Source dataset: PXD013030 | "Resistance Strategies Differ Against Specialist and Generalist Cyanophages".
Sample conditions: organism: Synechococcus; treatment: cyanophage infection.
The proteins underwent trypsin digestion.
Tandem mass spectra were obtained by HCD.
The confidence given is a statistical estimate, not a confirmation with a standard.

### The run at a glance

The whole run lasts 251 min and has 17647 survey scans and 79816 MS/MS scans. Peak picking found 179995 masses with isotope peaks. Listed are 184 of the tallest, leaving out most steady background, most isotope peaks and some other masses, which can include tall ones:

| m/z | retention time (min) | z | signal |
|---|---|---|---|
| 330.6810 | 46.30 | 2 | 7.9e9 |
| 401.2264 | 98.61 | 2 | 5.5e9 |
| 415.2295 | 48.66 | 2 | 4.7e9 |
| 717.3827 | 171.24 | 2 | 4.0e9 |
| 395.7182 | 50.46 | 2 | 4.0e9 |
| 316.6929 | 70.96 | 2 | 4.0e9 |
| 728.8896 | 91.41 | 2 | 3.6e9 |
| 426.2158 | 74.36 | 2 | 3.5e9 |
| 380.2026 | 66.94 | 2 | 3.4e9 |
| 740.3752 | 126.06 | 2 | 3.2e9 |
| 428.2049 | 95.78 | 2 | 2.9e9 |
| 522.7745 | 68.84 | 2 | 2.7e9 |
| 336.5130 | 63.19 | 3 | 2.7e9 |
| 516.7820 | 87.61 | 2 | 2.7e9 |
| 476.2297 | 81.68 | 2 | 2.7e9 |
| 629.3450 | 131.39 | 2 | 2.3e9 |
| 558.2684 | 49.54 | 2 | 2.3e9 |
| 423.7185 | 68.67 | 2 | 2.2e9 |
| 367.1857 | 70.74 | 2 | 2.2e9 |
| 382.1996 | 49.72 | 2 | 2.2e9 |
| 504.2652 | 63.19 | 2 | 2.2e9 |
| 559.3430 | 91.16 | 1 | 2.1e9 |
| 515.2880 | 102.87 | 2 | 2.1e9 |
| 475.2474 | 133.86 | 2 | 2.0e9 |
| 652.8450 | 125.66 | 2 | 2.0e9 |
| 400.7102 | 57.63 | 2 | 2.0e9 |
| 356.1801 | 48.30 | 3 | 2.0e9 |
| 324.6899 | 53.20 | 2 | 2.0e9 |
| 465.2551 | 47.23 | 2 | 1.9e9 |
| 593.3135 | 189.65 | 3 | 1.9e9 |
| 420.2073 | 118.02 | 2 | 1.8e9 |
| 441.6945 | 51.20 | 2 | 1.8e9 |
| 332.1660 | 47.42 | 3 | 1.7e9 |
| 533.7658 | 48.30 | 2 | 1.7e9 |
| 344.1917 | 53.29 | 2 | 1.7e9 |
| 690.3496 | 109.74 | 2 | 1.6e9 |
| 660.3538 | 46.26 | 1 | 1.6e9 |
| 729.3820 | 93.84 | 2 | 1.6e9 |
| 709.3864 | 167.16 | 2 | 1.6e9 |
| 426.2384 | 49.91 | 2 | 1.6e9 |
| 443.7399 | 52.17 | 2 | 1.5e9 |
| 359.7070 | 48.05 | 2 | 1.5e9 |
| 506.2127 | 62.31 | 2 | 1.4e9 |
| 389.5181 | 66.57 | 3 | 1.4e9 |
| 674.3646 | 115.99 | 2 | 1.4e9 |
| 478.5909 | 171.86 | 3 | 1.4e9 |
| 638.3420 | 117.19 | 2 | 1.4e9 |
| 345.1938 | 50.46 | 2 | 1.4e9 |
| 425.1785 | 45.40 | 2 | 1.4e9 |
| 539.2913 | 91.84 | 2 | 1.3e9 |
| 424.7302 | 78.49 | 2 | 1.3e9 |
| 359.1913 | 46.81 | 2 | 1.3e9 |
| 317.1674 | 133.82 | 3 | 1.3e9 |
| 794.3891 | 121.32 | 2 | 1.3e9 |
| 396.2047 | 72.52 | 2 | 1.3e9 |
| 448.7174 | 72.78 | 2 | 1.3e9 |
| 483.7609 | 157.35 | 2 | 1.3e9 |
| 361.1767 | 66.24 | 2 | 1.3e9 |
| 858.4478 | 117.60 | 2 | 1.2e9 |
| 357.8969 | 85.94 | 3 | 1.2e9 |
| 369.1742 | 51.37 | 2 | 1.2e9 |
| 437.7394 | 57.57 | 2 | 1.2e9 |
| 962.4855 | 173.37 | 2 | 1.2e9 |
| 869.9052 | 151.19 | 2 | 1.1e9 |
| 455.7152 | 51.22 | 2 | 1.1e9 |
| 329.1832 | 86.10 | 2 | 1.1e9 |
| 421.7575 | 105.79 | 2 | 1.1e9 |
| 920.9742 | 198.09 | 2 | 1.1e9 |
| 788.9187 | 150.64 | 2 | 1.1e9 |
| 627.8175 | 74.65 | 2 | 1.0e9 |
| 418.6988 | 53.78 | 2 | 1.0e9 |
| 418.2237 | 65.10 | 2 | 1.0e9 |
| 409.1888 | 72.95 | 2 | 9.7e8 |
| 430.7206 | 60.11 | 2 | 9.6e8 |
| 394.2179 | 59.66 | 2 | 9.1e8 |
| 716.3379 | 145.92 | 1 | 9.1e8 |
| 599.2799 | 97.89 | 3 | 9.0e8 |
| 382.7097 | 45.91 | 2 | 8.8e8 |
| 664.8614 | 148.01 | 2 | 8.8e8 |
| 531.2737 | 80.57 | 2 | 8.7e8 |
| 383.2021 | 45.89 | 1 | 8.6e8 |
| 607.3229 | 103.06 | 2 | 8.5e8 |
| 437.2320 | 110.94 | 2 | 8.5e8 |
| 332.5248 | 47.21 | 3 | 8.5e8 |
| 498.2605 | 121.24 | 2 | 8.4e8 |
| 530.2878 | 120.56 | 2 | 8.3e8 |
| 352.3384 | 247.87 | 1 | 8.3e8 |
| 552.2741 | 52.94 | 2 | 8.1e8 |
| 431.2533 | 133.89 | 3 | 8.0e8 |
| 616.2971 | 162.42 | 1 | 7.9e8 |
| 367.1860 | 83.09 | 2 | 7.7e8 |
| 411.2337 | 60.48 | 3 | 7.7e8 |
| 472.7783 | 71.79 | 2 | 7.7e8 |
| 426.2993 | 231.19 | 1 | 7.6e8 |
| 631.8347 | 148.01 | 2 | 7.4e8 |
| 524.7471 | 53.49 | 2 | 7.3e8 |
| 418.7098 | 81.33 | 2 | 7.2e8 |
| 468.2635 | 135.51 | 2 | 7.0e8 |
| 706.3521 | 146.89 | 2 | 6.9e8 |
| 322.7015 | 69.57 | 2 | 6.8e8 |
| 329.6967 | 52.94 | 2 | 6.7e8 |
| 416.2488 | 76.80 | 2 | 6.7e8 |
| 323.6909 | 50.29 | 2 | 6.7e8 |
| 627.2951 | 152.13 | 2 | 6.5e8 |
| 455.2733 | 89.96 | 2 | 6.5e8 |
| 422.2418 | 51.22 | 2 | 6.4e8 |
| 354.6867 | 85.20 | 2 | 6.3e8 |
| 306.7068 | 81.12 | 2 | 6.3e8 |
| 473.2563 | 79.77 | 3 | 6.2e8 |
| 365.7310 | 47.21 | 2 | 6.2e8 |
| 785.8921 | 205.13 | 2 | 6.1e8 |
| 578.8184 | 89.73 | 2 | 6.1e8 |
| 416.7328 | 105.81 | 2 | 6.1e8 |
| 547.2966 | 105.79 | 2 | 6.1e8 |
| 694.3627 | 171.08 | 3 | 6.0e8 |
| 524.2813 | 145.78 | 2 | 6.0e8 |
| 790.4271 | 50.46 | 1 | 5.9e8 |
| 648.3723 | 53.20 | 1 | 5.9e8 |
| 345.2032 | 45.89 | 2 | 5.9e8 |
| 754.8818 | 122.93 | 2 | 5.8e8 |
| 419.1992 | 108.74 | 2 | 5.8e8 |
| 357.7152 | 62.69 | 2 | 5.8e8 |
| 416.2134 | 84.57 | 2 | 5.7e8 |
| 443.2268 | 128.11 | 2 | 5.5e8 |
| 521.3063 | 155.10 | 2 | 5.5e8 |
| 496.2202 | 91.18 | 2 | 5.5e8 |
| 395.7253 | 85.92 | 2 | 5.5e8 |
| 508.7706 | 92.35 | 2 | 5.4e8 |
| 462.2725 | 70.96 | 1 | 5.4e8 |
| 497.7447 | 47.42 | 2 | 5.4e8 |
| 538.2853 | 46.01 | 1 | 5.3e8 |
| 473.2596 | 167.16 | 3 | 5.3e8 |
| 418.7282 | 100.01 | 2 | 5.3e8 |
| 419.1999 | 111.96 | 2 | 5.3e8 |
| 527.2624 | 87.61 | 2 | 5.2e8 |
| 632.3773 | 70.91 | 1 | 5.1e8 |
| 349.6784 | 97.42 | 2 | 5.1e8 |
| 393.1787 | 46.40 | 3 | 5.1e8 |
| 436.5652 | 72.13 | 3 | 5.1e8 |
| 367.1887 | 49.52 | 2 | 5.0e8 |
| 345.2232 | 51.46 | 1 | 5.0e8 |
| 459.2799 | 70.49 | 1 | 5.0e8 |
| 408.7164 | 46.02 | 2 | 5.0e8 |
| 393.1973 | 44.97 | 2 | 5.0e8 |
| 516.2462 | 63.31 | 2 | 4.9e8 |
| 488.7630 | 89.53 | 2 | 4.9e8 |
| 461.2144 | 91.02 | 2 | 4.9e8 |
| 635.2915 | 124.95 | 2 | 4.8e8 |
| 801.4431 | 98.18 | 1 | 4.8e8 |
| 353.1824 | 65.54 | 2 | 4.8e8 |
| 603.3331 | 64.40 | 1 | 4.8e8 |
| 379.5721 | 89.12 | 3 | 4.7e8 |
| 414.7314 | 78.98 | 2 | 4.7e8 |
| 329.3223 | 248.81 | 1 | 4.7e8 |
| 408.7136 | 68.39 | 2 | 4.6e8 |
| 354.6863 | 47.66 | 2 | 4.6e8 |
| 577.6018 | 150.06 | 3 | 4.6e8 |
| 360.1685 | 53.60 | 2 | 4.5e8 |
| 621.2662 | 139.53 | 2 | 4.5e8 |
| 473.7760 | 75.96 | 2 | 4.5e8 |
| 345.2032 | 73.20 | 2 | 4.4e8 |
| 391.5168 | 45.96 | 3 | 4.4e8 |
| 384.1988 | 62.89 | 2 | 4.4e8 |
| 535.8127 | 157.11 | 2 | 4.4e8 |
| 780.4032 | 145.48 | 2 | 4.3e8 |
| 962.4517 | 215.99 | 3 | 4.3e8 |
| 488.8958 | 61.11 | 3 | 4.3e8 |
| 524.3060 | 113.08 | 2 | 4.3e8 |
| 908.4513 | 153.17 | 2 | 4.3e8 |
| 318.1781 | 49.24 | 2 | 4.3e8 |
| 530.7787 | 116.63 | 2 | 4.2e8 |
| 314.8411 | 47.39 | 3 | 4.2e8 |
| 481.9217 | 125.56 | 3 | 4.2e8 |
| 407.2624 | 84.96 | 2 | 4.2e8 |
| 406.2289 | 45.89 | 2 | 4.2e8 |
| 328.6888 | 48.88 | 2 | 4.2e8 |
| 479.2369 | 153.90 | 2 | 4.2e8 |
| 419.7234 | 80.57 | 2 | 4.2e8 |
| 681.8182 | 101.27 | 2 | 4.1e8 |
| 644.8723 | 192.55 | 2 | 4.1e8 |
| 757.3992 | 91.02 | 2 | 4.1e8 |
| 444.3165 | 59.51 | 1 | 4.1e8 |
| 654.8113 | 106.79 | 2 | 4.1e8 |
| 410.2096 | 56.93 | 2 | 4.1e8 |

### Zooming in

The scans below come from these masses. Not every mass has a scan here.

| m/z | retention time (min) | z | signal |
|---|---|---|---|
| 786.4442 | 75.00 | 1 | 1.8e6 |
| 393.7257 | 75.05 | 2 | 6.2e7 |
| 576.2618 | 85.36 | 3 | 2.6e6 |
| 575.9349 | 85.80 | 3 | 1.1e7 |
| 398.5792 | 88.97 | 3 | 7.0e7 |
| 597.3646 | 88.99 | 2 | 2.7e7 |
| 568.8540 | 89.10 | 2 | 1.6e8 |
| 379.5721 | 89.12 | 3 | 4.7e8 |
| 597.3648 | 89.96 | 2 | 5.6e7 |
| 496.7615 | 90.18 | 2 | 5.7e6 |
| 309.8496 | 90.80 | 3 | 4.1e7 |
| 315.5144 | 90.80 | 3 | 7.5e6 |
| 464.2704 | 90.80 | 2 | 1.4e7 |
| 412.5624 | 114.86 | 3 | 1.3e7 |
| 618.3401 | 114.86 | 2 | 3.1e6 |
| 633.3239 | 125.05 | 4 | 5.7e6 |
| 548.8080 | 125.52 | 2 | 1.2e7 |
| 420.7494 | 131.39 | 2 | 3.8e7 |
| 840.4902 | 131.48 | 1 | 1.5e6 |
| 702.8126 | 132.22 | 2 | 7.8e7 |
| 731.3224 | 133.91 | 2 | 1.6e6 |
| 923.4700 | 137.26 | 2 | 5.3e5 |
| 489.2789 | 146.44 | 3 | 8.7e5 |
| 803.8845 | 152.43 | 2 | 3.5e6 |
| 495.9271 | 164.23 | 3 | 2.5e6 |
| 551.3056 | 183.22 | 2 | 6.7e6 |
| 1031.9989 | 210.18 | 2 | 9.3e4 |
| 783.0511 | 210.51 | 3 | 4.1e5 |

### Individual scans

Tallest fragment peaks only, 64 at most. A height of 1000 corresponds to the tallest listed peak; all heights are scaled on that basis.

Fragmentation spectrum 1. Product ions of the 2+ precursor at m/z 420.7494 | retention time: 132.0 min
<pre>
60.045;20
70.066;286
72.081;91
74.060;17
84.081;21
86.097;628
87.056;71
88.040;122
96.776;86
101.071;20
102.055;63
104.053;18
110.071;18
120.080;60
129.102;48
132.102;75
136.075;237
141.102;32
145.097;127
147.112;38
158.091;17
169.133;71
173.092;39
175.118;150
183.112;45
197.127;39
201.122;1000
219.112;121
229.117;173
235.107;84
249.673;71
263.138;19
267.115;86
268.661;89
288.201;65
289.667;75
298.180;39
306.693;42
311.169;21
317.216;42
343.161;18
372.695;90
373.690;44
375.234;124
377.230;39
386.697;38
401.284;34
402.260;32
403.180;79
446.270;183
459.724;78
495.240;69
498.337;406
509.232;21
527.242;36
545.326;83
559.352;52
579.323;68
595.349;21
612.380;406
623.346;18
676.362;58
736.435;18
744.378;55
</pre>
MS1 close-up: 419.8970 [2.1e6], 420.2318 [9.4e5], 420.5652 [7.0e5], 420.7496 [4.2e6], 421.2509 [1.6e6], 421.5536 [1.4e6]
Rank 1: DINPLLR
Confidence in the match: 98%
Fragment assignments: {"y1 +R": 175.118, "y2 +L": 288.201, "y3 +L": 401.284, "y4 +P": 498.337, "y4^2+": 249.673, "y5 +N": 612.380, "y5^2+": 306.693, "b2 +DI": 229.117, "b3 +N": 343.161, "y1-17": 158.091, "y5-17": 595.349, "y5-17^2+": 298.180, "a1": 88.040, "a2": 201.122, "Imm-P": 70.066, "Imm-L/I": 86.097, "Imm-N": 87.056}

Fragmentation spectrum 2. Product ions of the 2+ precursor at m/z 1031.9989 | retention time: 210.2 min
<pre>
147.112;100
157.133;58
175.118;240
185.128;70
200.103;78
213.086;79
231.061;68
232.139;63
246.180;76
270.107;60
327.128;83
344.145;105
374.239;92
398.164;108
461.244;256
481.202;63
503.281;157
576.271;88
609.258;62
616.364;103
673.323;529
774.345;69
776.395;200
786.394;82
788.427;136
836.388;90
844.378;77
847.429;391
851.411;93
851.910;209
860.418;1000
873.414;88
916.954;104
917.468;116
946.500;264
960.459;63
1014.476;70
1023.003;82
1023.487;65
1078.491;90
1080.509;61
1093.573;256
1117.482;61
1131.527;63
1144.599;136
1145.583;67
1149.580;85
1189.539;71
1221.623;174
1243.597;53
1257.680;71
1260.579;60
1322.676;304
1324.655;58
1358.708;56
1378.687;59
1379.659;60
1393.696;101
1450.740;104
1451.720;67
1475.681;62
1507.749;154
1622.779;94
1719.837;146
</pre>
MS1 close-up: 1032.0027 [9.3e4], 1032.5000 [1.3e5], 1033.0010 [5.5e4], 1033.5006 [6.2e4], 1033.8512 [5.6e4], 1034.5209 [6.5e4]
Rank 1: DDLPDGGATQFVAC[Carbamidomethyl]IEQVK
Confidence in the match: 90%
Fragment assignments: {"y1 +K": 147.112, "y2 +V": 246.180, "y3 +Q": 374.239, "y4 +E": 503.281, "y5 +I": 616.364, "y6 +C[Carbamidomethyl]": 776.395, "y7 +A": 847.429, "y8 +V": 946.500, "y9 +F": 1093.573, "y10 +Q": 1221.623, "y11 +T": 1322.676, "y12 +A": 1393.696, "y13 +G": 1450.740, "y14 +G": 1507.749, "y15 +D": 1622.779, "y16 +P": 1719.837, "y16^2+": 860.418, "y17^2+ +L": 916.954, "b2 +DD": 231.061, "b3 +L": 344.145, "b11": 1117.482, "y16-18^2+": 851.411, "y16-17^2+": 851.910, "precursor-17^2+": 1023.487, "internal PD": 213.086, "internal PDG": 270.107, "internal PDGG": 327.128, "internal PDGGA": 398.164}

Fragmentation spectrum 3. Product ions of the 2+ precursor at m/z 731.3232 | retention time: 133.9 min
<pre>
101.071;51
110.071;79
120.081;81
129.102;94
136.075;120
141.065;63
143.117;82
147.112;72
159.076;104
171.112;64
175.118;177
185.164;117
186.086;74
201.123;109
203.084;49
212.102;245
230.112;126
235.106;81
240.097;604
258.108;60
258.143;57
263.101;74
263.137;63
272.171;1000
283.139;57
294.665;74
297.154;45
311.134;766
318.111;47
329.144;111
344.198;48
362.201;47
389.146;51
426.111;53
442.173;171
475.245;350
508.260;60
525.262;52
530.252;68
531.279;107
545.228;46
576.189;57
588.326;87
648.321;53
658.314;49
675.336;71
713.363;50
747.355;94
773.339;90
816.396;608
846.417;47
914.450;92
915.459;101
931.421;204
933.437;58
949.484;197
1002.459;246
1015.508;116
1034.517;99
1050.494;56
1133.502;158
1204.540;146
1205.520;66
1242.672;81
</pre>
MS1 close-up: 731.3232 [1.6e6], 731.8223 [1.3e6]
Rank 1: E[Carbamidomethyl]AAMADPANFDPR
Confidence in the match: 50%
Close rivals: [Carbamidomethyl]-EAAMADPANFDPR (prob. 10%); other (prob. 40%)
The peaks do not settle the modification site.
Fragment assignments (top candidate): {"y1 +R": 175.118, "y2 +P": 272.171, "y7": 816.396, "y8 +D": 931.421, "y9 +A": 1002.459, "y10 +M": 1133.502, "y11 +A": 1204.540, "b2 +E[Carbamidomethyl]A": 258.108, "b3 +A": 329.144, "b2-18": 240.097, "b3-18": 311.134, "b4-18": 442.173, "a1": 159.076, "a2": 230.112, "internal AN": 186.086, "internal AM": 203.084, "internal FD-28": 235.106, "internal FD": 263.101, "internal PAN": 283.139, "internal MAD": 318.111, "internal AMAD": 389.146, "Imm-F": 120.081}

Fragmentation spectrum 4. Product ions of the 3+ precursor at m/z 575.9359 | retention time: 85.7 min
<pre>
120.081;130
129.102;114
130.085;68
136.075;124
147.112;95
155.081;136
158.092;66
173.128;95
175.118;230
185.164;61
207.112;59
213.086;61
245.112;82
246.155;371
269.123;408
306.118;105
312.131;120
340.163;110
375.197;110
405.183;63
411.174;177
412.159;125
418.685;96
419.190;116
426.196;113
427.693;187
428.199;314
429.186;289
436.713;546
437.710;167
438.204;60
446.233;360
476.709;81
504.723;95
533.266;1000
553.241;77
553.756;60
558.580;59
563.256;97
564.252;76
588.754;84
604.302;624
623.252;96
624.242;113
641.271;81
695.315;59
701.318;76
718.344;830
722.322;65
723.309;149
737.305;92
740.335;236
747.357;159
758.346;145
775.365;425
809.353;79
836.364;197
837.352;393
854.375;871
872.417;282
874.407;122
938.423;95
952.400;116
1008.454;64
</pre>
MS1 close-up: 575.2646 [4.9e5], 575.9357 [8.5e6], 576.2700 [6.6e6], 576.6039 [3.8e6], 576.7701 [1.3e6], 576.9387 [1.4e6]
Rank 1: QYHPDVNPGNASAEAR
Confidence in the match: 99%
Fragment assignments: {"y1 +R": 175.118, "y2 +A": 246.155, "y3 +E": 375.197, "y4 +A": 446.233, "y5 +S": 533.266, "y6 +A": 604.302, "y7 +N": 718.344, "y8 +G": 775.365, "y9 +P": 872.417, "y9^2+": 436.713, "b3 +QYH": 429.186, "b5 +PD": 641.271, "b6 +V": 740.335, "b7 +N": 854.375, "b7^2+": 427.693, "b9 +PG": 1008.454, "b9^2+": 504.723, "y1-17": 158.092, "y7-17": 701.318, "y8-17": 758.346, "y9-17^2+": 428.199, "b3-18": 411.174, "b3-17": 412.159, "b5-18": 623.252, "b5-17": 624.242, "b5-18^2+": 312.131, "b6-18": 722.322, "b6-17": 723.309, "b7-18": 836.364, "b7-17": 837.352, "b7-18^2+": 418.685, "b10-17^2+": 553.241, "b11-17^2+": 588.754, "internal PG": 155.081, "internal PD": 213.086, "internal NPG": 269.123, "internal PGNA": 340.163, "internal PDVN": 426.196, "Imm-Y": 136.075}

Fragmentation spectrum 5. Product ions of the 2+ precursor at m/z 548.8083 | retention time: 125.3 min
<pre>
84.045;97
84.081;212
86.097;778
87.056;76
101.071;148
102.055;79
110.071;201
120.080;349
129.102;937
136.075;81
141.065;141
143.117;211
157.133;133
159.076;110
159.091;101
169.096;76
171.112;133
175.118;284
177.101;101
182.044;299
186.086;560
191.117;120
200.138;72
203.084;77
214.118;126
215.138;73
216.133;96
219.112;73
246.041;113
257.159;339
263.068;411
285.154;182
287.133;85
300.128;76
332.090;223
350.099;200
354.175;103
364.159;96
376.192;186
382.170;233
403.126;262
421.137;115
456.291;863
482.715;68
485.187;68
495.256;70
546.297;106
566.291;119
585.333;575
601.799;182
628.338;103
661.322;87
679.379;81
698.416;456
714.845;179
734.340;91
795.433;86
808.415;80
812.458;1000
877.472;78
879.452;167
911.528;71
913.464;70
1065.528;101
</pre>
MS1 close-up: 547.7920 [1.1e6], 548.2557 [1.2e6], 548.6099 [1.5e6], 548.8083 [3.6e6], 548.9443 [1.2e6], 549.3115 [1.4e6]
Rank 1: GGAVNLEPALR
Confidence in the match: 99%
Fragment assignments: {"y1 +R": 175.118, "y4 +PAL": 456.291, "y5 +E": 585.333, "y6 +L": 698.416, "y7 +N": 812.458, "y8 +V": 911.528, "b3 +GGA": 186.086, "b4 +V": 285.154, "y7-17": 795.433, "b5-17": 382.170, "b6-17": 495.256, "a2": 87.056, "a4": 257.159, "internal AV-28": 143.117, "internal PA": 169.096, "internal AV": 171.112, "internal VN": 214.118, "Imm-E-18": 84.045, "Imm-L/I": 86.097, "Imm-E": 102.055}
Apparently also in the isolation window: SKPEHWAEIYVER, 3+, precursor 548.61. Ions: b2 216.133, y4 566.291, y5 679.379, y6 808.415, y7 879.452, y8 1065.528

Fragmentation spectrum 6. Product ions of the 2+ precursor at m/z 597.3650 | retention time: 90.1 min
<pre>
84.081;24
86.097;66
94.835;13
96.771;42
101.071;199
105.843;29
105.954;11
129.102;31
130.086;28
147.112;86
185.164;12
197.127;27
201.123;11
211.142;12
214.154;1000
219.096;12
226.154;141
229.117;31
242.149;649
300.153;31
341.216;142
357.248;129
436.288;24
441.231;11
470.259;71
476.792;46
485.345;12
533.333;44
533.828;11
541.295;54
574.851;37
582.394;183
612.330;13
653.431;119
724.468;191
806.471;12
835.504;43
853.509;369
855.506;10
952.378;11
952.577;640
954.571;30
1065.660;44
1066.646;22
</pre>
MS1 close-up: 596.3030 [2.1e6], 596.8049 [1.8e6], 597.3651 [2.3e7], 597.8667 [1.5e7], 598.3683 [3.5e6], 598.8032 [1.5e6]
Rank 1: [Carbamidomethyl]-ALVEAAPKPIK
Confidence in the match: 85%
Close rivals: other (prob. 15%)
Fragment assignments: {"y1 +K": 147.112, "y3 +PI": 357.248, "y4 +K": 485.345, "y5 +P": 582.394, "y6 +A": 653.431, "y7 +A": 724.468, "y8 +E": 853.509, "y9 +V": 952.577, "y9^2+": 476.792, "y10 +L": 1065.660, "y10^2+": 533.333, "b2 +[Carbamidomethyl]-AL": 242.149, "b3 +V": 341.216, "b4 +E": 470.259, "b5 +A": 541.295, "b6 +A": 612.330, "y1-18": 129.102, "y1-17": 130.086, "y8-18": 835.504, "a1": 101.071, "a2": 214.154, "internal VE-28": 201.123, "internal PI": 211.142, "internal PK": 226.154, "internal VE": 229.117, "internal VEA": 300.153, "internal PKPI": 436.288, "Imm-K-17": 84.081, "Imm-L/I": 86.097}

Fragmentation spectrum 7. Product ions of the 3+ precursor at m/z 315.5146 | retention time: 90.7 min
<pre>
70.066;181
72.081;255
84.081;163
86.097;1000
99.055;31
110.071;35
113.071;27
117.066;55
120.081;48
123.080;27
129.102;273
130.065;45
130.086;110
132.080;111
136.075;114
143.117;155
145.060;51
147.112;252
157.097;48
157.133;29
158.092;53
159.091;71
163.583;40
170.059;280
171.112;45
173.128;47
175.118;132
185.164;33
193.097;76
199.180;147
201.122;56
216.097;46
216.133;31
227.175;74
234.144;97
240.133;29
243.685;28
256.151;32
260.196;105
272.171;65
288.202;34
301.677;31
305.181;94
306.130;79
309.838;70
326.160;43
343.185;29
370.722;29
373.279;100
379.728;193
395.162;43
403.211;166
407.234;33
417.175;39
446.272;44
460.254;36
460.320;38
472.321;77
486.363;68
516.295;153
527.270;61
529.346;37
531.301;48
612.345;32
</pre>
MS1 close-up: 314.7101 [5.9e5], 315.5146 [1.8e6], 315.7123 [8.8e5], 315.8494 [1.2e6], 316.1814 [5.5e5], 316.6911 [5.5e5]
Rank 1: WRPSLASK
Confidence in the match: 99%
Fragment assignments: {"y1 +K": 147.112, "y2 +S": 234.144, "y3 +A": 305.181, "y6^2+ +PSL": 301.677, "y7^2+ +R": 379.728, "b2 +WR": 343.185, "b4 +PS": 527.270, "y1-18": 129.102, "y1-17": 130.086, "y2-18": 216.133, "y4-17^2+": 201.122, "y7-18^2+": 370.722, "b2-17": 326.160, "b2-17^2+": 163.583, "precursor-17^3+": 309.838, "Imm-P": 70.066, "Imm-K-17": 84.081, "Imm-L/I": 86.097, "Imm-W": 159.091}

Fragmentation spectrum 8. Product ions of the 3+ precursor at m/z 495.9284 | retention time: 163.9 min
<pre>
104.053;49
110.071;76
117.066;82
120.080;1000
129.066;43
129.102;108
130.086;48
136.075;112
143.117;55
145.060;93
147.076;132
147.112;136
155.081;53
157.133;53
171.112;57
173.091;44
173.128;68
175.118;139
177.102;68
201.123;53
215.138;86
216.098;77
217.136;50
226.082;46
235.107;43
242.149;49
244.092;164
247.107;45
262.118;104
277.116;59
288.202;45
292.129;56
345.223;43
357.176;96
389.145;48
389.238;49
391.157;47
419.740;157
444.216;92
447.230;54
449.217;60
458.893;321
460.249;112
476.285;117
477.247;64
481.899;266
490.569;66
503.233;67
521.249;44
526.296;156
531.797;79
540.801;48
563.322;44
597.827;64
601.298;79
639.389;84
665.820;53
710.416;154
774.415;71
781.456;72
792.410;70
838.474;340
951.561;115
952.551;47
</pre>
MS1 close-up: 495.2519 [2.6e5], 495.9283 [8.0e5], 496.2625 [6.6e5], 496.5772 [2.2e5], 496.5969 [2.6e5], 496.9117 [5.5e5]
Rank 1: SGFNELGAAIHLEK
Confidence in the match: 99%
Fragment assignments: {"y1 +K": 147.112, "y3 +LE": 389.238, "y4 +H": 526.296, "y6 +AI": 710.416, "y7 +A": 781.456, "y8 +G": 838.474, "y8^2+": 419.740, "y9 +L": 951.561, "y9^2+": 476.285, "y10^2+ +E": 540.801, "y11^2+ +N": 597.827, "b2 +SG": 145.060, "b3 +F": 292.129, "y1-18": 129.102, "y1-17": 130.086, "y10-18^2+": 531.797, "b4-17": 389.145, "a2": 117.066, "internal GA": 129.066, "internal LG-28": 143.117, "internal LG": 171.112, "internal NE-28": 216.098, "internal NE-18": 226.082, "internal LGA": 242.149, "internal NE": 244.092, "internal FN": 262.118, "internal NEL": 357.176, "internal FNE": 391.157, "Imm-H": 110.071, "Imm-F": 120.080}

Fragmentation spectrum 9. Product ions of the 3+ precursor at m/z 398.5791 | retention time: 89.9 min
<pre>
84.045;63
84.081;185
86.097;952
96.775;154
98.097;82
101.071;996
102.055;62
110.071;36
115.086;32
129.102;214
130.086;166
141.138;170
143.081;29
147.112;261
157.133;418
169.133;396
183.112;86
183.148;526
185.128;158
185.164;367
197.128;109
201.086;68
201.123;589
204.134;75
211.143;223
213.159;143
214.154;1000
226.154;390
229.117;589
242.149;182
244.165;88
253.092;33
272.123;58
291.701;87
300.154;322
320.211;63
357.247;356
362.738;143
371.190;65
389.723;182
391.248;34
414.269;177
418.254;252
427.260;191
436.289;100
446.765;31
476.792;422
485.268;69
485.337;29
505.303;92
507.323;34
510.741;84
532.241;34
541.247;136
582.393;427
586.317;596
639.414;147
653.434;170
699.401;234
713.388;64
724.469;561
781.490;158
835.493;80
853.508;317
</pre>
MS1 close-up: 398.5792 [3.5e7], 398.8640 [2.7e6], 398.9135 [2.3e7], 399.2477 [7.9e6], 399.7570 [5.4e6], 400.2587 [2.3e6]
The same neutral mass as scan 6, at another charge and at about the same time. The peaks in common include scan 6's y1, y3, y4, y5, y6, y7, y8 and y9^2+.
Rank 1: [Carbamidomethyl]-ALVEAAPKPIK
Confidence in the match: 65%
Close rivals: other (prob. 35%)
Fragment assignments: {"y1 +K": 147.112, "y3 +PI": 357.247, "y4 +K": 485.337, "y5 +P": 582.393, "y5^2+": 291.701, "y6 +A": 653.434, "y7 +A": 724.469, "y7^2+": 362.738, "y8 +E": 853.508, "y8^2+": 427.260, "y9^2+ +V": 476.792, "b2 +[Carbamidomethyl]-AL": 242.149, "y1-18": 129.102, "y1-17": 130.086, "y8-18": 835.493, "y8-18^2+": 418.254, "a1": 101.071, "a2": 214.154, "internal AA-28": 115.086, "internal AA": 143.081, "internal PI-28": 183.148, "internal LV-28": 185.164, "internal EA": 201.086, "internal VE-28": 201.123, "internal PI": 211.143, "internal LV": 213.159, "internal PK": 226.154, "internal VE": 229.117, "internal EAA": 272.123, "internal VEA": 300.154, "internal VEAA": 371.190, "internal PKPI": 436.289, "Imm-E-18": 84.045, "Imm-K-17": 84.081, "Imm-L/I": 86.097, "Imm-E": 102.055}

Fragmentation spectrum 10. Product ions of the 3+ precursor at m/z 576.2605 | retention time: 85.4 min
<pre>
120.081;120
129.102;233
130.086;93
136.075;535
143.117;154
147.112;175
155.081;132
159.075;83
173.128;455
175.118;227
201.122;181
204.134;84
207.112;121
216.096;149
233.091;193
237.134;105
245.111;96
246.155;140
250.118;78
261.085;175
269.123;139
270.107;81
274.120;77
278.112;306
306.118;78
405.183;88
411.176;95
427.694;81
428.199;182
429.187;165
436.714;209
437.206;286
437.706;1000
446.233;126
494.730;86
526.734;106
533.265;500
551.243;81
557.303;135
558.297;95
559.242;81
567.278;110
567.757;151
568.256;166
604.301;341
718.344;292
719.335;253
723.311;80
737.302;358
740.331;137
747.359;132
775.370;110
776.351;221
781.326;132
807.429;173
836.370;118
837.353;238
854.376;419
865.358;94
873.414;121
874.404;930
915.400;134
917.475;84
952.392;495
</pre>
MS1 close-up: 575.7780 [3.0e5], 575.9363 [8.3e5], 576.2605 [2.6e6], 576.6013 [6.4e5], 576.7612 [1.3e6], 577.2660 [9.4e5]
Against scan 4, the neutral mass is about 0.97 Da heavier. Recurring here: scan 4's b6, b7, b7^2+, y1, y2, y4, y5 and y6. Shifted by that mass, divided by the ion's charge: that scan's y7 to 719.335, y8 to 776.351, y9^2+ to 437.206.
Rank 1: QYHPDVNPGN[Deamidated]ASAEAR
Confidence in the match: 90%
Fragment assignments: {"y1 +R": 175.118, "y2 +A": 246.155, "y4 +AE": 446.233, "y5 +S": 533.265, "y6 +A": 604.301, "y7 +N[Deamidated]": 719.335, "y8 +G": 776.351, "y9 +P": 873.414, "y9^2+": 437.206, "b3 +QYH": 429.187, "b6 +PDV": 740.331, "b7 +N": 854.376, "b7^2+": 427.694, "y9-18^2+": 428.199, "b2-18": 274.120, "b3-18": 411.176, "b6-17": 723.311, "b7-18": 836.370, "b7-17": 837.353, "internal NPG": 269.123, "internal PGN[Deamidated]": 270.107, "Imm-Y": 136.075}

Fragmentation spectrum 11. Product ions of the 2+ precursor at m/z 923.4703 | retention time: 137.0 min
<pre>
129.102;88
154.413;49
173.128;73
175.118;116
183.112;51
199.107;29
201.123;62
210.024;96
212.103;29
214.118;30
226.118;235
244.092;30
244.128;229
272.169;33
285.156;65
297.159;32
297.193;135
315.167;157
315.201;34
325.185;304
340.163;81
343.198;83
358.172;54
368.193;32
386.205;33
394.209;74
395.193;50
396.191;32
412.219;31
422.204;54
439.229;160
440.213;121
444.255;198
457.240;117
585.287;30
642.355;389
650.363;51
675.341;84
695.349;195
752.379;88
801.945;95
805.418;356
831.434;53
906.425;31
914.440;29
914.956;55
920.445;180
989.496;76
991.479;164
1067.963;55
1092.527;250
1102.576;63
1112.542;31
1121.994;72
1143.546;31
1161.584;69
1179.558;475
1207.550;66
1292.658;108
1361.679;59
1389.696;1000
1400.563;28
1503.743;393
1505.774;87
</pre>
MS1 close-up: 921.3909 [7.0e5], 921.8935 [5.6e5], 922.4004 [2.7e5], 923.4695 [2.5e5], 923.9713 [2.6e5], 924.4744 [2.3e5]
Rank 1: AATVNPISTADYPTPATR
Confidence in the match: 99%
Fragment assignments: {"y1 +R": 175.118, "y4 +PAT": 444.255, "y6 +PT": 642.355, "y7 +Y": 805.418, "y8 +D": 920.445, "y9 +A": 991.479, "y10 +T": 1092.527, "y11 +S": 1179.558, "y12 +I": 1292.658, "y13 +P": 1389.696, "y13^2+": 695.349, "y14 +N": 1503.743, "y14^2+": 752.379, "b3 +AAT": 244.128, "b4 +V": 343.198, "b5 +N": 457.240, "b3-18": 226.118, "b4-18": 325.185, "b5-18": 439.229, "b5-17": 440.213, "a4": 315.201, "precursor-17^2+": 914.956, "internal TV-28": 173.128, "internal TV-18": 183.112, "internal PT": 199.107, "internal TV": 201.123, "internal NP": 212.103, "internal VN": 214.118, "internal TVN": 315.167, "internal ATVN": 386.205, "internal TVNP": 412.219, "internal PISTAD": 585.287}

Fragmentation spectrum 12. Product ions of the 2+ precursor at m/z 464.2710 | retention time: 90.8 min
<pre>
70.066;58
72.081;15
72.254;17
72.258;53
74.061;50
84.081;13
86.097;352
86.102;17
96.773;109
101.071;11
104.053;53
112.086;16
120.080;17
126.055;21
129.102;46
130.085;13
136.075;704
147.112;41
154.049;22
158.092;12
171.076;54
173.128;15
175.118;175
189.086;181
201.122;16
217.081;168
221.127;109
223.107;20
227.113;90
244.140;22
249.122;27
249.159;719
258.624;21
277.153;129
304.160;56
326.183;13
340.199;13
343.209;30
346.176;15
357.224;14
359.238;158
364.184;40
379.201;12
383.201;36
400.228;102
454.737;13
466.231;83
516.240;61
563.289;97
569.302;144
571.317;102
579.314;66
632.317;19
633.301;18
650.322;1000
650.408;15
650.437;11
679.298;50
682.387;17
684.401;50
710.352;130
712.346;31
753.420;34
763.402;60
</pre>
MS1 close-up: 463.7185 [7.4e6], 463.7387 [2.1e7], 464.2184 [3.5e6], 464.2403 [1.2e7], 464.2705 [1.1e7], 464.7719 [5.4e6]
Rank 1: SRLPDLAR
Confidence in the match: 99%
Fragment assignments: {"y1 +R": 175.118, "y3 +LA": 359.238, "y5 +PD": 571.317, "y6 +L": 684.401, "b2 +SR": 244.140, "b3 +L": 357.224, "b5 +PD": 569.302, "b6 +L": 682.387, "b7 +A": 753.420, "y1-17": 158.092, "b2-17": 227.113, "b3-17": 340.199, "Imm-P": 70.066, "Imm-L/I": 86.097, "Imm-R-17": 112.086}

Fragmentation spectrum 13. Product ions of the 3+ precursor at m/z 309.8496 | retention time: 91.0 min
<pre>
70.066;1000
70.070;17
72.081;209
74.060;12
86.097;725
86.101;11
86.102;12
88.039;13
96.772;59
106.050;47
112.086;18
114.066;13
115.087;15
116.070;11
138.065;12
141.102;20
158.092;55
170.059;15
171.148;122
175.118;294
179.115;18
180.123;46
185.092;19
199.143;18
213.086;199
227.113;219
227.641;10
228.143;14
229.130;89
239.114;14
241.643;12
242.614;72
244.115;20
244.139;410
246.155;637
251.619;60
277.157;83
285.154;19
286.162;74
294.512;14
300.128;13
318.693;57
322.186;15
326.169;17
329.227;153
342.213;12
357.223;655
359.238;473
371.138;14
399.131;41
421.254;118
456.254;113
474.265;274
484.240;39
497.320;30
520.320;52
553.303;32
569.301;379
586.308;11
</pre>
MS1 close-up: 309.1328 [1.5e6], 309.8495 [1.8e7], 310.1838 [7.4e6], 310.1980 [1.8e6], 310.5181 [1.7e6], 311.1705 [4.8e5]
Same neutral mass as scan 12, at another charge and at about the same time. Shared peaks include scan 12's b2, b3, b5, y1 and y3.
Rank 1: SRLPDLAR
Confidence in the match: 99%
Fragment assignments: {"y1 +R": 175.118, "y2 +A": 246.155, "y3 +L": 359.238, "y3^2+": 180.123, "y4 +D": 474.265, "y5^2+ +P": 286.162, "b2 +SR": 244.139, "b3 +L": 357.223, "b3^2+": 179.115, "b4^2+ +P": 227.641, "b5 +D": 569.301, "b5^2+": 285.154, "y1-17": 158.092, "y2-18": 228.143, "y2-17": 229.130, "y3-17": 342.213, "y4-18": 456.254, "y5-18": 553.303, "y5-18^2+": 277.157, "b2-17": 227.113, "a3": 329.227, "internal PD-28": 185.092, "internal PD": 213.086, "internal LPD": 326.169, "Imm-P": 70.066, "Imm-L/I": 86.097, "Imm-D": 88.039, "Imm-R-17": 112.086}

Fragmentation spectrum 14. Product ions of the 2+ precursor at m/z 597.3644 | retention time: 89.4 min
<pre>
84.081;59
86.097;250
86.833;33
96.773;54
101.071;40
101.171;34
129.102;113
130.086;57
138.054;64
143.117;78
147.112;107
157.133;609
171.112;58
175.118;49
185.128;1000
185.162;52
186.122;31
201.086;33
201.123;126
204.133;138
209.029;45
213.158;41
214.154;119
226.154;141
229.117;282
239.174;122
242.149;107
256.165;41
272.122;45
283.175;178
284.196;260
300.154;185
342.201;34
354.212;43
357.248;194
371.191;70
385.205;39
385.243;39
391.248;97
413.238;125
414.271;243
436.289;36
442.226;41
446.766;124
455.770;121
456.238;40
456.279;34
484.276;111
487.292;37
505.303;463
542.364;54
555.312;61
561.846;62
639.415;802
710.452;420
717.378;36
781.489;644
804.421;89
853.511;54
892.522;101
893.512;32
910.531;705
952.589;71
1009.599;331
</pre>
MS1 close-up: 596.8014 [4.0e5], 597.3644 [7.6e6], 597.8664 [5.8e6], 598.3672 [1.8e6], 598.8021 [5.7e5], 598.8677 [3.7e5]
Rank 1: ALVEAAPK[Carbamidomethyl]PIK
Confidence in the match: 70%
Close rivals: other (prob. 30%)
Fragment assignments: {"y1 +K": 147.112, "y3 +PI": 357.248, "y4 +K[Carbamidomethyl]": 542.364, "y5 +P": 639.415, "y6 +A": 710.452, "y7 +A": 781.489, "y7^2+": 391.248, "y8 +E": 910.531, "y8^2+": 455.770, "y9 +V": 1009.599, "y9^2+": 505.303, "y10^2+ +L": 561.846, "b2 +AL": 185.128, "b3 +V": 284.196, "b4 +E": 413.238, "b5 +A": 484.276, "b6 +A": 555.312, "y1-18": 129.102, "y1-17": 130.086, "y8-18": 892.522, "y8-17": 893.512, "y8-18^2+": 446.766, "a2": 157.133, "a4": 385.243, "a5": 456.279, "internal LV-28": 185.162, "internal EA": 201.086, "internal VE-28": 201.123, "internal LV": 213.158, "internal VE": 229.117, "internal EAA": 272.122, "internal PK[Carbamidomethyl]": 283.175, "internal VEA": 300.154, "internal LVE": 342.201, "internal APK[Carbamidomethyl]": 354.212, "internal VEAA": 371.191, "Imm-K-17": 84.081, "Imm-L/I": 86.097}

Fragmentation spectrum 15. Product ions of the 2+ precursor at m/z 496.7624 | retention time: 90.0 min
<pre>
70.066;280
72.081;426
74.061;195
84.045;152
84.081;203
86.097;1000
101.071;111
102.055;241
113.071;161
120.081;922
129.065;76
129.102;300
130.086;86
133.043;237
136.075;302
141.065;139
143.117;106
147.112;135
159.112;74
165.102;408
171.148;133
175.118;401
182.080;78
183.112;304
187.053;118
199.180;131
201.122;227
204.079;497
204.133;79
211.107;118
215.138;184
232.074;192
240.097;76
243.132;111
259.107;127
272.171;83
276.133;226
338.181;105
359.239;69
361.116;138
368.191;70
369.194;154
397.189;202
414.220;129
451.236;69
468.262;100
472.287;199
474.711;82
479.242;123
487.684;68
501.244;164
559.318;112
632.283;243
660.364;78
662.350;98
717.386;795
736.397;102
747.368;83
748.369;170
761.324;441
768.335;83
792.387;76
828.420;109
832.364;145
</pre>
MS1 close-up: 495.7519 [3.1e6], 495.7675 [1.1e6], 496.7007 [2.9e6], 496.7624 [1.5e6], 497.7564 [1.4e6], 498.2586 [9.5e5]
Rank 1: FQGTAEALR
Confidence in the match: 99%
Fragment assignments: {"y1 +R": 175.118, "y3 +AL": 359.239, "y5 +AE": 559.318, "y6 +T": 660.364, "y7 +G": 717.386, "b2 +FQ": 276.133, "y8-17": 828.420, "y8-18^2+": 414.220, "b2-17": 259.107, "Imm-T": 74.061, "Imm-E-18": 84.045, "Imm-L/I": 86.097, "Imm-Q": 101.071, "Imm-E": 102.055, "Imm-F": 120.081}
Apparently also in the isolation window: C[Carbamidomethyl]AEMYYR, 2+, precursor 496.70. Ions: b2 232.074, y2 338.181, b3 361.116, y3 501.244, y4 632.283, y5 761.324, y6 832.364

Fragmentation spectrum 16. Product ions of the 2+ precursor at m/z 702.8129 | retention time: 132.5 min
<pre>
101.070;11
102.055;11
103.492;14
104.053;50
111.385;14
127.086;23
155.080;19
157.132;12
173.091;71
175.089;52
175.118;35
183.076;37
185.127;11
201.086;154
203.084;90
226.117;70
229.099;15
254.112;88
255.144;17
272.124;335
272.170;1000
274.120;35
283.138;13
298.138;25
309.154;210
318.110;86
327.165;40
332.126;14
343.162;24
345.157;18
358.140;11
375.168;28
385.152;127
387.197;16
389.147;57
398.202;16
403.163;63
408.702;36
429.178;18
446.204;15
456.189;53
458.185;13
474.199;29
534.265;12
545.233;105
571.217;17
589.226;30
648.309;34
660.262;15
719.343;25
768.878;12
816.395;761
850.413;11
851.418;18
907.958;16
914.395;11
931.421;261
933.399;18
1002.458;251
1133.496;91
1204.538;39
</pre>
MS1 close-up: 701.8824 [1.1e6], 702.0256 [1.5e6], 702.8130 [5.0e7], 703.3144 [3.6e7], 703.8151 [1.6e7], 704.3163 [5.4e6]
Rank 1: EAAMADPANFDPR
Confidence in the match: 99%
Fragment assignments: {"y1 +R": 175.118, "y2 +P": 272.170, "y3 +D": 387.197, "y4 +F": 534.265, "y5 +N": 648.309, "y6 +A": 719.343, "y7 +P": 816.395, "y7^2+": 408.702, "y8 +D": 931.421, "y9 +A": 1002.458, "y10 +M": 1133.496, "y11 +A": 1204.538, "b2 +EA": 201.086, "b3 +A": 272.124, "b4 +M": 403.163, "b5 +A": 474.199, "b6 +D": 589.226, "y2-17": 255.144, "y8-17": 914.395, "b2-18": 183.076, "b3-18": 254.112, "b4-18": 385.152, "b5-18": 456.189, "b6-18": 571.217, "a1": 102.055, "a2": 173.091, "a4": 375.168, "a5": 446.204, "internal AM-28": 175.089, "internal AM": 203.084, "internal AAM": 274.120, "internal PAN": 283.138, "internal MAD": 318.110, "internal AAMA": 345.157, "internal AMAD": 389.147, "internal PANFD": 545.233, "Imm-M": 104.053}

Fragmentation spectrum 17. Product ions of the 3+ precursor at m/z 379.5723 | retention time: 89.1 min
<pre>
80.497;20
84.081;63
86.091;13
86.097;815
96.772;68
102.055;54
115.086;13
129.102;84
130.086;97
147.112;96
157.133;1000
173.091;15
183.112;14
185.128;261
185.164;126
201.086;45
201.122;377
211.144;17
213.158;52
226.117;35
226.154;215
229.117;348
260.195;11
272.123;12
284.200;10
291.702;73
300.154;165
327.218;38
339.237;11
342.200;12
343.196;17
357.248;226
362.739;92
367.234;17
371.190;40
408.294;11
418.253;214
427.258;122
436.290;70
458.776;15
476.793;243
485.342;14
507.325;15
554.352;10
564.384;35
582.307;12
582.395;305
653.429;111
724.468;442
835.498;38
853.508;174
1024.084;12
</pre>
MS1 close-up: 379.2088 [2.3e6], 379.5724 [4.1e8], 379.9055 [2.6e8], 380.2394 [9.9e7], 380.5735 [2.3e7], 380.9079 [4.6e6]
Relative to scan 6, the neutral mass is about 57.02 Da lighter. Shared peaks include that scan's y1, y3, y4, y5, y6, y7, y8 and y9^2+. Shifted by that mass: scan 6's b2 to 185.128.
Rank 1: ALVEAAPKPIK
Confidence in the match: 99%
Fragment assignments: {"y1 +K": 147.112, "y2 +I": 260.195, "y3 +P": 357.248, "y4 +K": 485.342, "y5 +P": 582.395, "y5^2+": 291.702, "y6 +A": 653.429, "y6^2+": 327.218, "y7 +A": 724.468, "y7^2+": 362.739, "y8 +E": 853.508, "y8^2+": 427.258, "y9^2+ +V": 476.793, "b2 +AL": 185.128, "y1-18": 129.102, "y1-17": 130.086, "y3-18": 339.237, "y8-18": 835.498, "y8-18^2+": 418.253, "a2": 157.133, "internal EA-28": 173.091, "internal LV-28": 185.164, "internal EA": 201.086, "internal VE-28": 201.122, "internal PI": 211.144, "internal LV": 213.158, "internal PK": 226.154, "internal VE": 229.117, "internal EAA": 272.123, "internal VEA": 300.154, "internal LVE": 342.200, "internal VEAA": 371.190, "internal PKPI": 436.290, "Imm-K-17": 84.081, "Imm-L/I": 86.097, "Imm-E": 102.055}

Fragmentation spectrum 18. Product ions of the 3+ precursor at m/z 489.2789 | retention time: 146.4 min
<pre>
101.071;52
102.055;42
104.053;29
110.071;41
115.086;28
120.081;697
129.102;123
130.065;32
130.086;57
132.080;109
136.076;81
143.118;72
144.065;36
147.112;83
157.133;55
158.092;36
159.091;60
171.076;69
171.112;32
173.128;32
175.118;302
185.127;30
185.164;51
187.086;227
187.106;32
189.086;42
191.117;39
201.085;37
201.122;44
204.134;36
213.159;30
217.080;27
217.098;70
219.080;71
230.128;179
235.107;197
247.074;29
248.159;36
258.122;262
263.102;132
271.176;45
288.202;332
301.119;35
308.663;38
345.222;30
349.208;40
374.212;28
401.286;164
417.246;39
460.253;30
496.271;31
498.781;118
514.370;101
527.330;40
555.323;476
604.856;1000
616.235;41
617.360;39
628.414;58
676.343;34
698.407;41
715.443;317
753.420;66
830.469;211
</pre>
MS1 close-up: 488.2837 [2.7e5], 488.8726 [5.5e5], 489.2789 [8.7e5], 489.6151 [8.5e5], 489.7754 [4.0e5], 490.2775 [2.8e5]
Rank 1: AWVLSRPEPAALR
Confidence in the match: 99%
Fragment assignments: {"y1 +R": 175.118, "y2 +L": 288.202, "y5 +PAA": 527.330, "y7 +PE": 753.420, "y9^2+ +SR": 498.781, "y10^2+ +L": 555.323, "y11^2+ +V": 604.856, "b2 +AW": 258.122, "y1-17": 158.092, "y2-17": 271.176, "a2": 230.128, "internal AL-28": 157.133, "internal LS-28": 173.128, "internal AL": 185.127, "internal VL-28": 185.164, "internal LS": 201.122, "internal VL": 213.159, "Imm-E": 102.055, "Imm-W": 159.091}
Apparently also in the isolation window: FDSNILIR, 2+, precursor 489.27. Ions: b2 263.102, y3 401.286, y4 514.370, y5 628.414, y6 715.443, y7 830.469

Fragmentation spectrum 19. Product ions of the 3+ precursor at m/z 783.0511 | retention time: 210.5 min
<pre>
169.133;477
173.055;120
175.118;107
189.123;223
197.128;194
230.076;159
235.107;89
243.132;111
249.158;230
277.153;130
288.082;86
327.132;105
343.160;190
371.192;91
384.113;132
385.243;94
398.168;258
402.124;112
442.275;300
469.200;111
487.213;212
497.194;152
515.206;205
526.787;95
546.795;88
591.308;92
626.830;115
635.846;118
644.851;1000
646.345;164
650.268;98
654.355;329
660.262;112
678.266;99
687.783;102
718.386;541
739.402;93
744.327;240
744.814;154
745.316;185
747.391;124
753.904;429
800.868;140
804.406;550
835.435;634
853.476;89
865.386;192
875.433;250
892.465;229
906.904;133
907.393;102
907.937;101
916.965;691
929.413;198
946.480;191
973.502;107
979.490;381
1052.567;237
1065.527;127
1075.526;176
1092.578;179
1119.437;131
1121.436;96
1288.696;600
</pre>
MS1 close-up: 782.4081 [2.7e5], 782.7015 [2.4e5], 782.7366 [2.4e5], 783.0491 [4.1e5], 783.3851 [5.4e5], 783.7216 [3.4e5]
Rank 1: GDDGGLYYAFPVLSHTPDGLPR
Confidence in the match: 99%
Fragment assignments: {"y1 +R": 175.118, "y4 +GLP": 442.275, "y6 +PD": 654.355, "y8 +HT": 892.465, "y9 +S": 979.490, "y10 +L": 1092.578, "y10^2+": 546.795, "y12 +PV": 1288.696, "y12^2+": 644.851, "y13^2+ +F": 718.386, "y14^2+ +A": 753.904, "y15^2+ +Y": 835.435, "y16^2+ +Y": 916.965, "y17^2+ +L": 973.502, "b2 +GD": 173.055, "b3 +D": 288.082, "b5 +GG": 402.124, "b6 +L": 515.206, "b7 +Y": 678.266, "y8-17": 875.433, "y12-18^2+": 635.846, "b5-18": 384.113, "b6-18": 497.194, "b7-18": 660.262, "a6": 487.213, "internal PV-28": 169.133, "internal PV": 197.128, "internal DGG": 230.076, "internal YA": 235.107, "internal LY-28": 249.158, "internal LY": 277.153, "internal YY": 327.132, "internal DGGL": 343.160, "internal YYA": 398.168}

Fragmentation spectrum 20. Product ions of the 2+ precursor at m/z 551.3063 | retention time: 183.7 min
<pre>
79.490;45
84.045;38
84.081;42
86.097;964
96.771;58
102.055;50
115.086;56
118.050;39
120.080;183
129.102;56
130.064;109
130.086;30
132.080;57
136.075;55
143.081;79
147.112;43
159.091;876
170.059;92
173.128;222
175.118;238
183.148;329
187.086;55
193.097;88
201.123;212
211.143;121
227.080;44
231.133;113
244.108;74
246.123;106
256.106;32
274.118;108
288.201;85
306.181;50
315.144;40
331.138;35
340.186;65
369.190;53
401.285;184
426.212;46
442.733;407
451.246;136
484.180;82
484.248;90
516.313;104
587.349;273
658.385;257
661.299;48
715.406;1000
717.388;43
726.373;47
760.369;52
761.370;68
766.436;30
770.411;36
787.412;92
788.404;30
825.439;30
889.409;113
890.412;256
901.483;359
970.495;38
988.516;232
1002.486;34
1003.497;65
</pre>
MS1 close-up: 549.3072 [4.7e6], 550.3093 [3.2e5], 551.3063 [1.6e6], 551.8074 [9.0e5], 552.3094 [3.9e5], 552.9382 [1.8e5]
Rank 1: LSWGAADILR
Confidence in the match: 99%
Fragment assignments: {"y1 +R": 175.118, "y2 +L": 288.201, "y3 +I": 401.285, "y4 +D": 516.313, "y5 +A": 587.349, "y6 +A": 658.385, "y7 +G": 715.406, "y8 +W": 901.483, "y8^2+": 451.246, "y9 +S": 988.516, "b2 +LS": 201.123, "y8-17^2+": 442.733, "b3-18": 369.190, "b4-18": 426.212, "a2": 173.128, "internal AA-28": 115.086, "internal AA": 143.081, "internal WG": 244.108, "internal SW-28": 246.123, "internal SW-18": 256.106, "internal SW": 274.118, "internal WGA": 315.144, "internal SWG": 331.138, "Imm-L/I": 86.097, "Imm-W": 159.091}

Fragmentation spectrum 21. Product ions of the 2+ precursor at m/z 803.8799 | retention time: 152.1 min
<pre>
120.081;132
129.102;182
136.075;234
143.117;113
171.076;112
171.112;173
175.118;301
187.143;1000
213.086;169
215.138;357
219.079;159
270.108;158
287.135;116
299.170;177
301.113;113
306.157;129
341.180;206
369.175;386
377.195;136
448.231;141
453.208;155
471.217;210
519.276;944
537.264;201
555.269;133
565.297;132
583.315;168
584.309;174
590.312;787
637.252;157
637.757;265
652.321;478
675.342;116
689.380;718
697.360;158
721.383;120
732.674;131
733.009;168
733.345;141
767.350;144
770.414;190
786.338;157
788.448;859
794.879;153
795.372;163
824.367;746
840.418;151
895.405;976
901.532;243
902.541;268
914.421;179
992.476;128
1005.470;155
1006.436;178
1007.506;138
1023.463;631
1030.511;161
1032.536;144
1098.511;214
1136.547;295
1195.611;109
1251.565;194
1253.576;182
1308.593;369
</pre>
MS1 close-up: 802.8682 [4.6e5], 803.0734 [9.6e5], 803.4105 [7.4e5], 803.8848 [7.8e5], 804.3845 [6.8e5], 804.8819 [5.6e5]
Rank 1: LGQGDLQAGDGFAAMR
Confidence in the match: 99%
Fragment assignments: {"y1 +R": 175.118, "y2 +M": 306.157, "y3 +A": 377.195, "y4 +A": 448.231, "y6 +GF": 652.321, "y7 +D": 767.350, "y8 +G": 824.367, "y9 +A": 895.405, "y10 +Q": 1023.463, "y11 +L": 1136.547, "y12 +D": 1251.565, "y13 +G": 1308.593, "b2 +LG": 171.112, "b3 +Q": 299.170, "b5 +GD": 471.217, "b9": 840.418, "y10-17": 1006.436, "b5-18": 453.208, "a2": 143.117, "precursor-18^2+": 794.879, "precursor-17^2+": 795.372, "internal QGD": 301.113, "Imm-F": 120.081}

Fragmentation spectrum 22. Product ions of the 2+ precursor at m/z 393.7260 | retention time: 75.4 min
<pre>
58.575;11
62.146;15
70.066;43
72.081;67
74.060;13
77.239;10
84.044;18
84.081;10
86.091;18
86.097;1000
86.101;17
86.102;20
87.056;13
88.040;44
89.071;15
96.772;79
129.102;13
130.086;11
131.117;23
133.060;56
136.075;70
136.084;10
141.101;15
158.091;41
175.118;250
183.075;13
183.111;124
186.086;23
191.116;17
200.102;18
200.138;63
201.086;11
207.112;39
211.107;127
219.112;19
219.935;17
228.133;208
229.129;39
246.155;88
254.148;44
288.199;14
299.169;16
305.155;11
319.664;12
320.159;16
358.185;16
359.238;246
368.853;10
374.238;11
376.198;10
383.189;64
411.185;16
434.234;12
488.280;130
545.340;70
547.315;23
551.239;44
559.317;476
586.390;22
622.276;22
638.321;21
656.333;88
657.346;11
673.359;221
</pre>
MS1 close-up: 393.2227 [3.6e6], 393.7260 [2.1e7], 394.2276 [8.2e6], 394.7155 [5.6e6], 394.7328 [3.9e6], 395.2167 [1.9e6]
Rank 1: LNAEIAR
Confidence in the match: 99%
Fragment assignments: {"y1 +R": 175.118, "y2 +A": 246.155, "y3 +I": 359.238, "y4 +E": 488.280, "y5 +A": 559.317, "y6 +N": 673.359, "b2 +LN": 228.133, "b3 +A": 299.169, "y1-17": 158.091, "y2-17": 229.129, "y6-17": 656.333, "b2-17": 211.107, "b4-17": 411.185, "a2": 200.138, "internal AE-18": 183.075, "internal NA": 186.086, "internal AE": 201.086, "Imm-E-18": 84.044, "Imm-L/I": 86.097, "Imm-N": 87.056}

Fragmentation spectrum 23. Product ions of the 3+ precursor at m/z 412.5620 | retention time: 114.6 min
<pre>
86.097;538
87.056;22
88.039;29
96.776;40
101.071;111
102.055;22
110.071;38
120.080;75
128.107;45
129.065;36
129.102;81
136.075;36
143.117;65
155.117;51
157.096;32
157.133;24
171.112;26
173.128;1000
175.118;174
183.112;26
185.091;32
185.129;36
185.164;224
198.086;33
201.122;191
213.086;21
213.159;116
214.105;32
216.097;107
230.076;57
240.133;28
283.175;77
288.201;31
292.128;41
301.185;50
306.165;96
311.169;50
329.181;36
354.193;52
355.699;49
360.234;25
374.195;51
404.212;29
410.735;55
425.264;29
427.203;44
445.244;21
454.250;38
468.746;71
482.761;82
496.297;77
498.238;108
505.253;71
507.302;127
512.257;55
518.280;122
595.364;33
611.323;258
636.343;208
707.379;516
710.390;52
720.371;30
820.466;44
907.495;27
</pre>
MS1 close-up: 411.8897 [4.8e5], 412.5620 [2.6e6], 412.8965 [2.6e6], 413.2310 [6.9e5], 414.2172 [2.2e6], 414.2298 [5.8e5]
Rank 1: TVAGSIAEFK[Carbamidomethyl]R
Confidence in the match: 90%
Fragment assignments: {"y1 +R": 175.118, "y2 +K[Carbamidomethyl]": 360.234, "y3 +F": 507.302, "y4 +E": 636.343, "y5 +A": 707.379, "y5^2+": 354.193, "y6 +I": 820.466, "y6^2+": 410.735, "y7 +S": 907.495, "y7^2+": 454.250, "y8^2+ +G": 482.761, "y9^2+ +A": 518.280, "b2 +TV": 201.122, "b4 +AG": 329.181, "y7-18^2+": 445.244, "b2-18": 183.112, "b4-18": 311.169, "a2": 173.128, "a4": 301.185, "internal AG-28": 101.071, "internal AG": 129.065, "internal VA-28": 143.117, "internal IA-28": 157.133, "internal VA": 171.112, "internal IA": 185.129, "internal AGS-18": 198.086, "internal AGS": 216.097, "Imm-L/I": 86.097, "Imm-E": 102.055, "Imm-F": 120.080}

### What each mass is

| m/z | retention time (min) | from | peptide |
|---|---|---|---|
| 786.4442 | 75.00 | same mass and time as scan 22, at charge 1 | LNAEIAR |
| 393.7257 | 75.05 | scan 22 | LNAEIAR |
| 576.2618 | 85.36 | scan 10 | QYHPDVNPGN[Deamidated]ASAEAR |
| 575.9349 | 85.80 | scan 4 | QYHPDVNPGNASAEAR |
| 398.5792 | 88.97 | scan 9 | [Carbamidomethyl]-ALVEAAPKPIK (uncertain) |
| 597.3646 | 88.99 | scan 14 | ALVEAAPK[Carbamidomethyl]PIK (uncertain) |
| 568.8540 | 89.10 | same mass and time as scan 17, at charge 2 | ALVEAAPKPIK |
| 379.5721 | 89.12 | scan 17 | ALVEAAPKPIK |
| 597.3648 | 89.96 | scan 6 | [Carbamidomethyl]-ALVEAAPKPIK |
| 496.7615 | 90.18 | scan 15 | FQGTAEALR |
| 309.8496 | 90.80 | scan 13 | SRLPDLAR |
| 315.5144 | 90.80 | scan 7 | WRPSLASK |
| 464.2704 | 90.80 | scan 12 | SRLPDLAR |
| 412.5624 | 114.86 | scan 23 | TVAGSIAEFK[Carbamidomethyl]R |
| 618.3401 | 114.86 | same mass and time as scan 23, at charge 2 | TVAGSIAEFK[Carbamidomethyl]R |
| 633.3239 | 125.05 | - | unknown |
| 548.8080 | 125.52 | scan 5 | GGAVNLEPALR |
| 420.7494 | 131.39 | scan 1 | DINPLLR |
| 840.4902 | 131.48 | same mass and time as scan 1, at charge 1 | DINPLLR |
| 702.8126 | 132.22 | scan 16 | EAAMADPANFDPR |
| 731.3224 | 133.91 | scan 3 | E[Carbamidomethyl]AAMADPANFDPR (uncertain) |
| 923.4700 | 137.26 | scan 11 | AATVNPISTADYPTPATR |
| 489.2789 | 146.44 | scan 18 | AWVLSRPEPAALR |
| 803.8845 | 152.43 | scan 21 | LGQGDLQAGDGFAAMR |
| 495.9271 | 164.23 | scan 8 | SGFNELGAAIHLEK |
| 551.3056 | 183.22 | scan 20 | LSWGAADILR |
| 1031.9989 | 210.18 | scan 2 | DDLPDGGATQFVAC[Carbamidomethyl]IEQVK |
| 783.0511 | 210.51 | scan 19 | GDDGGLYYAFPVLSHTPDGLPR |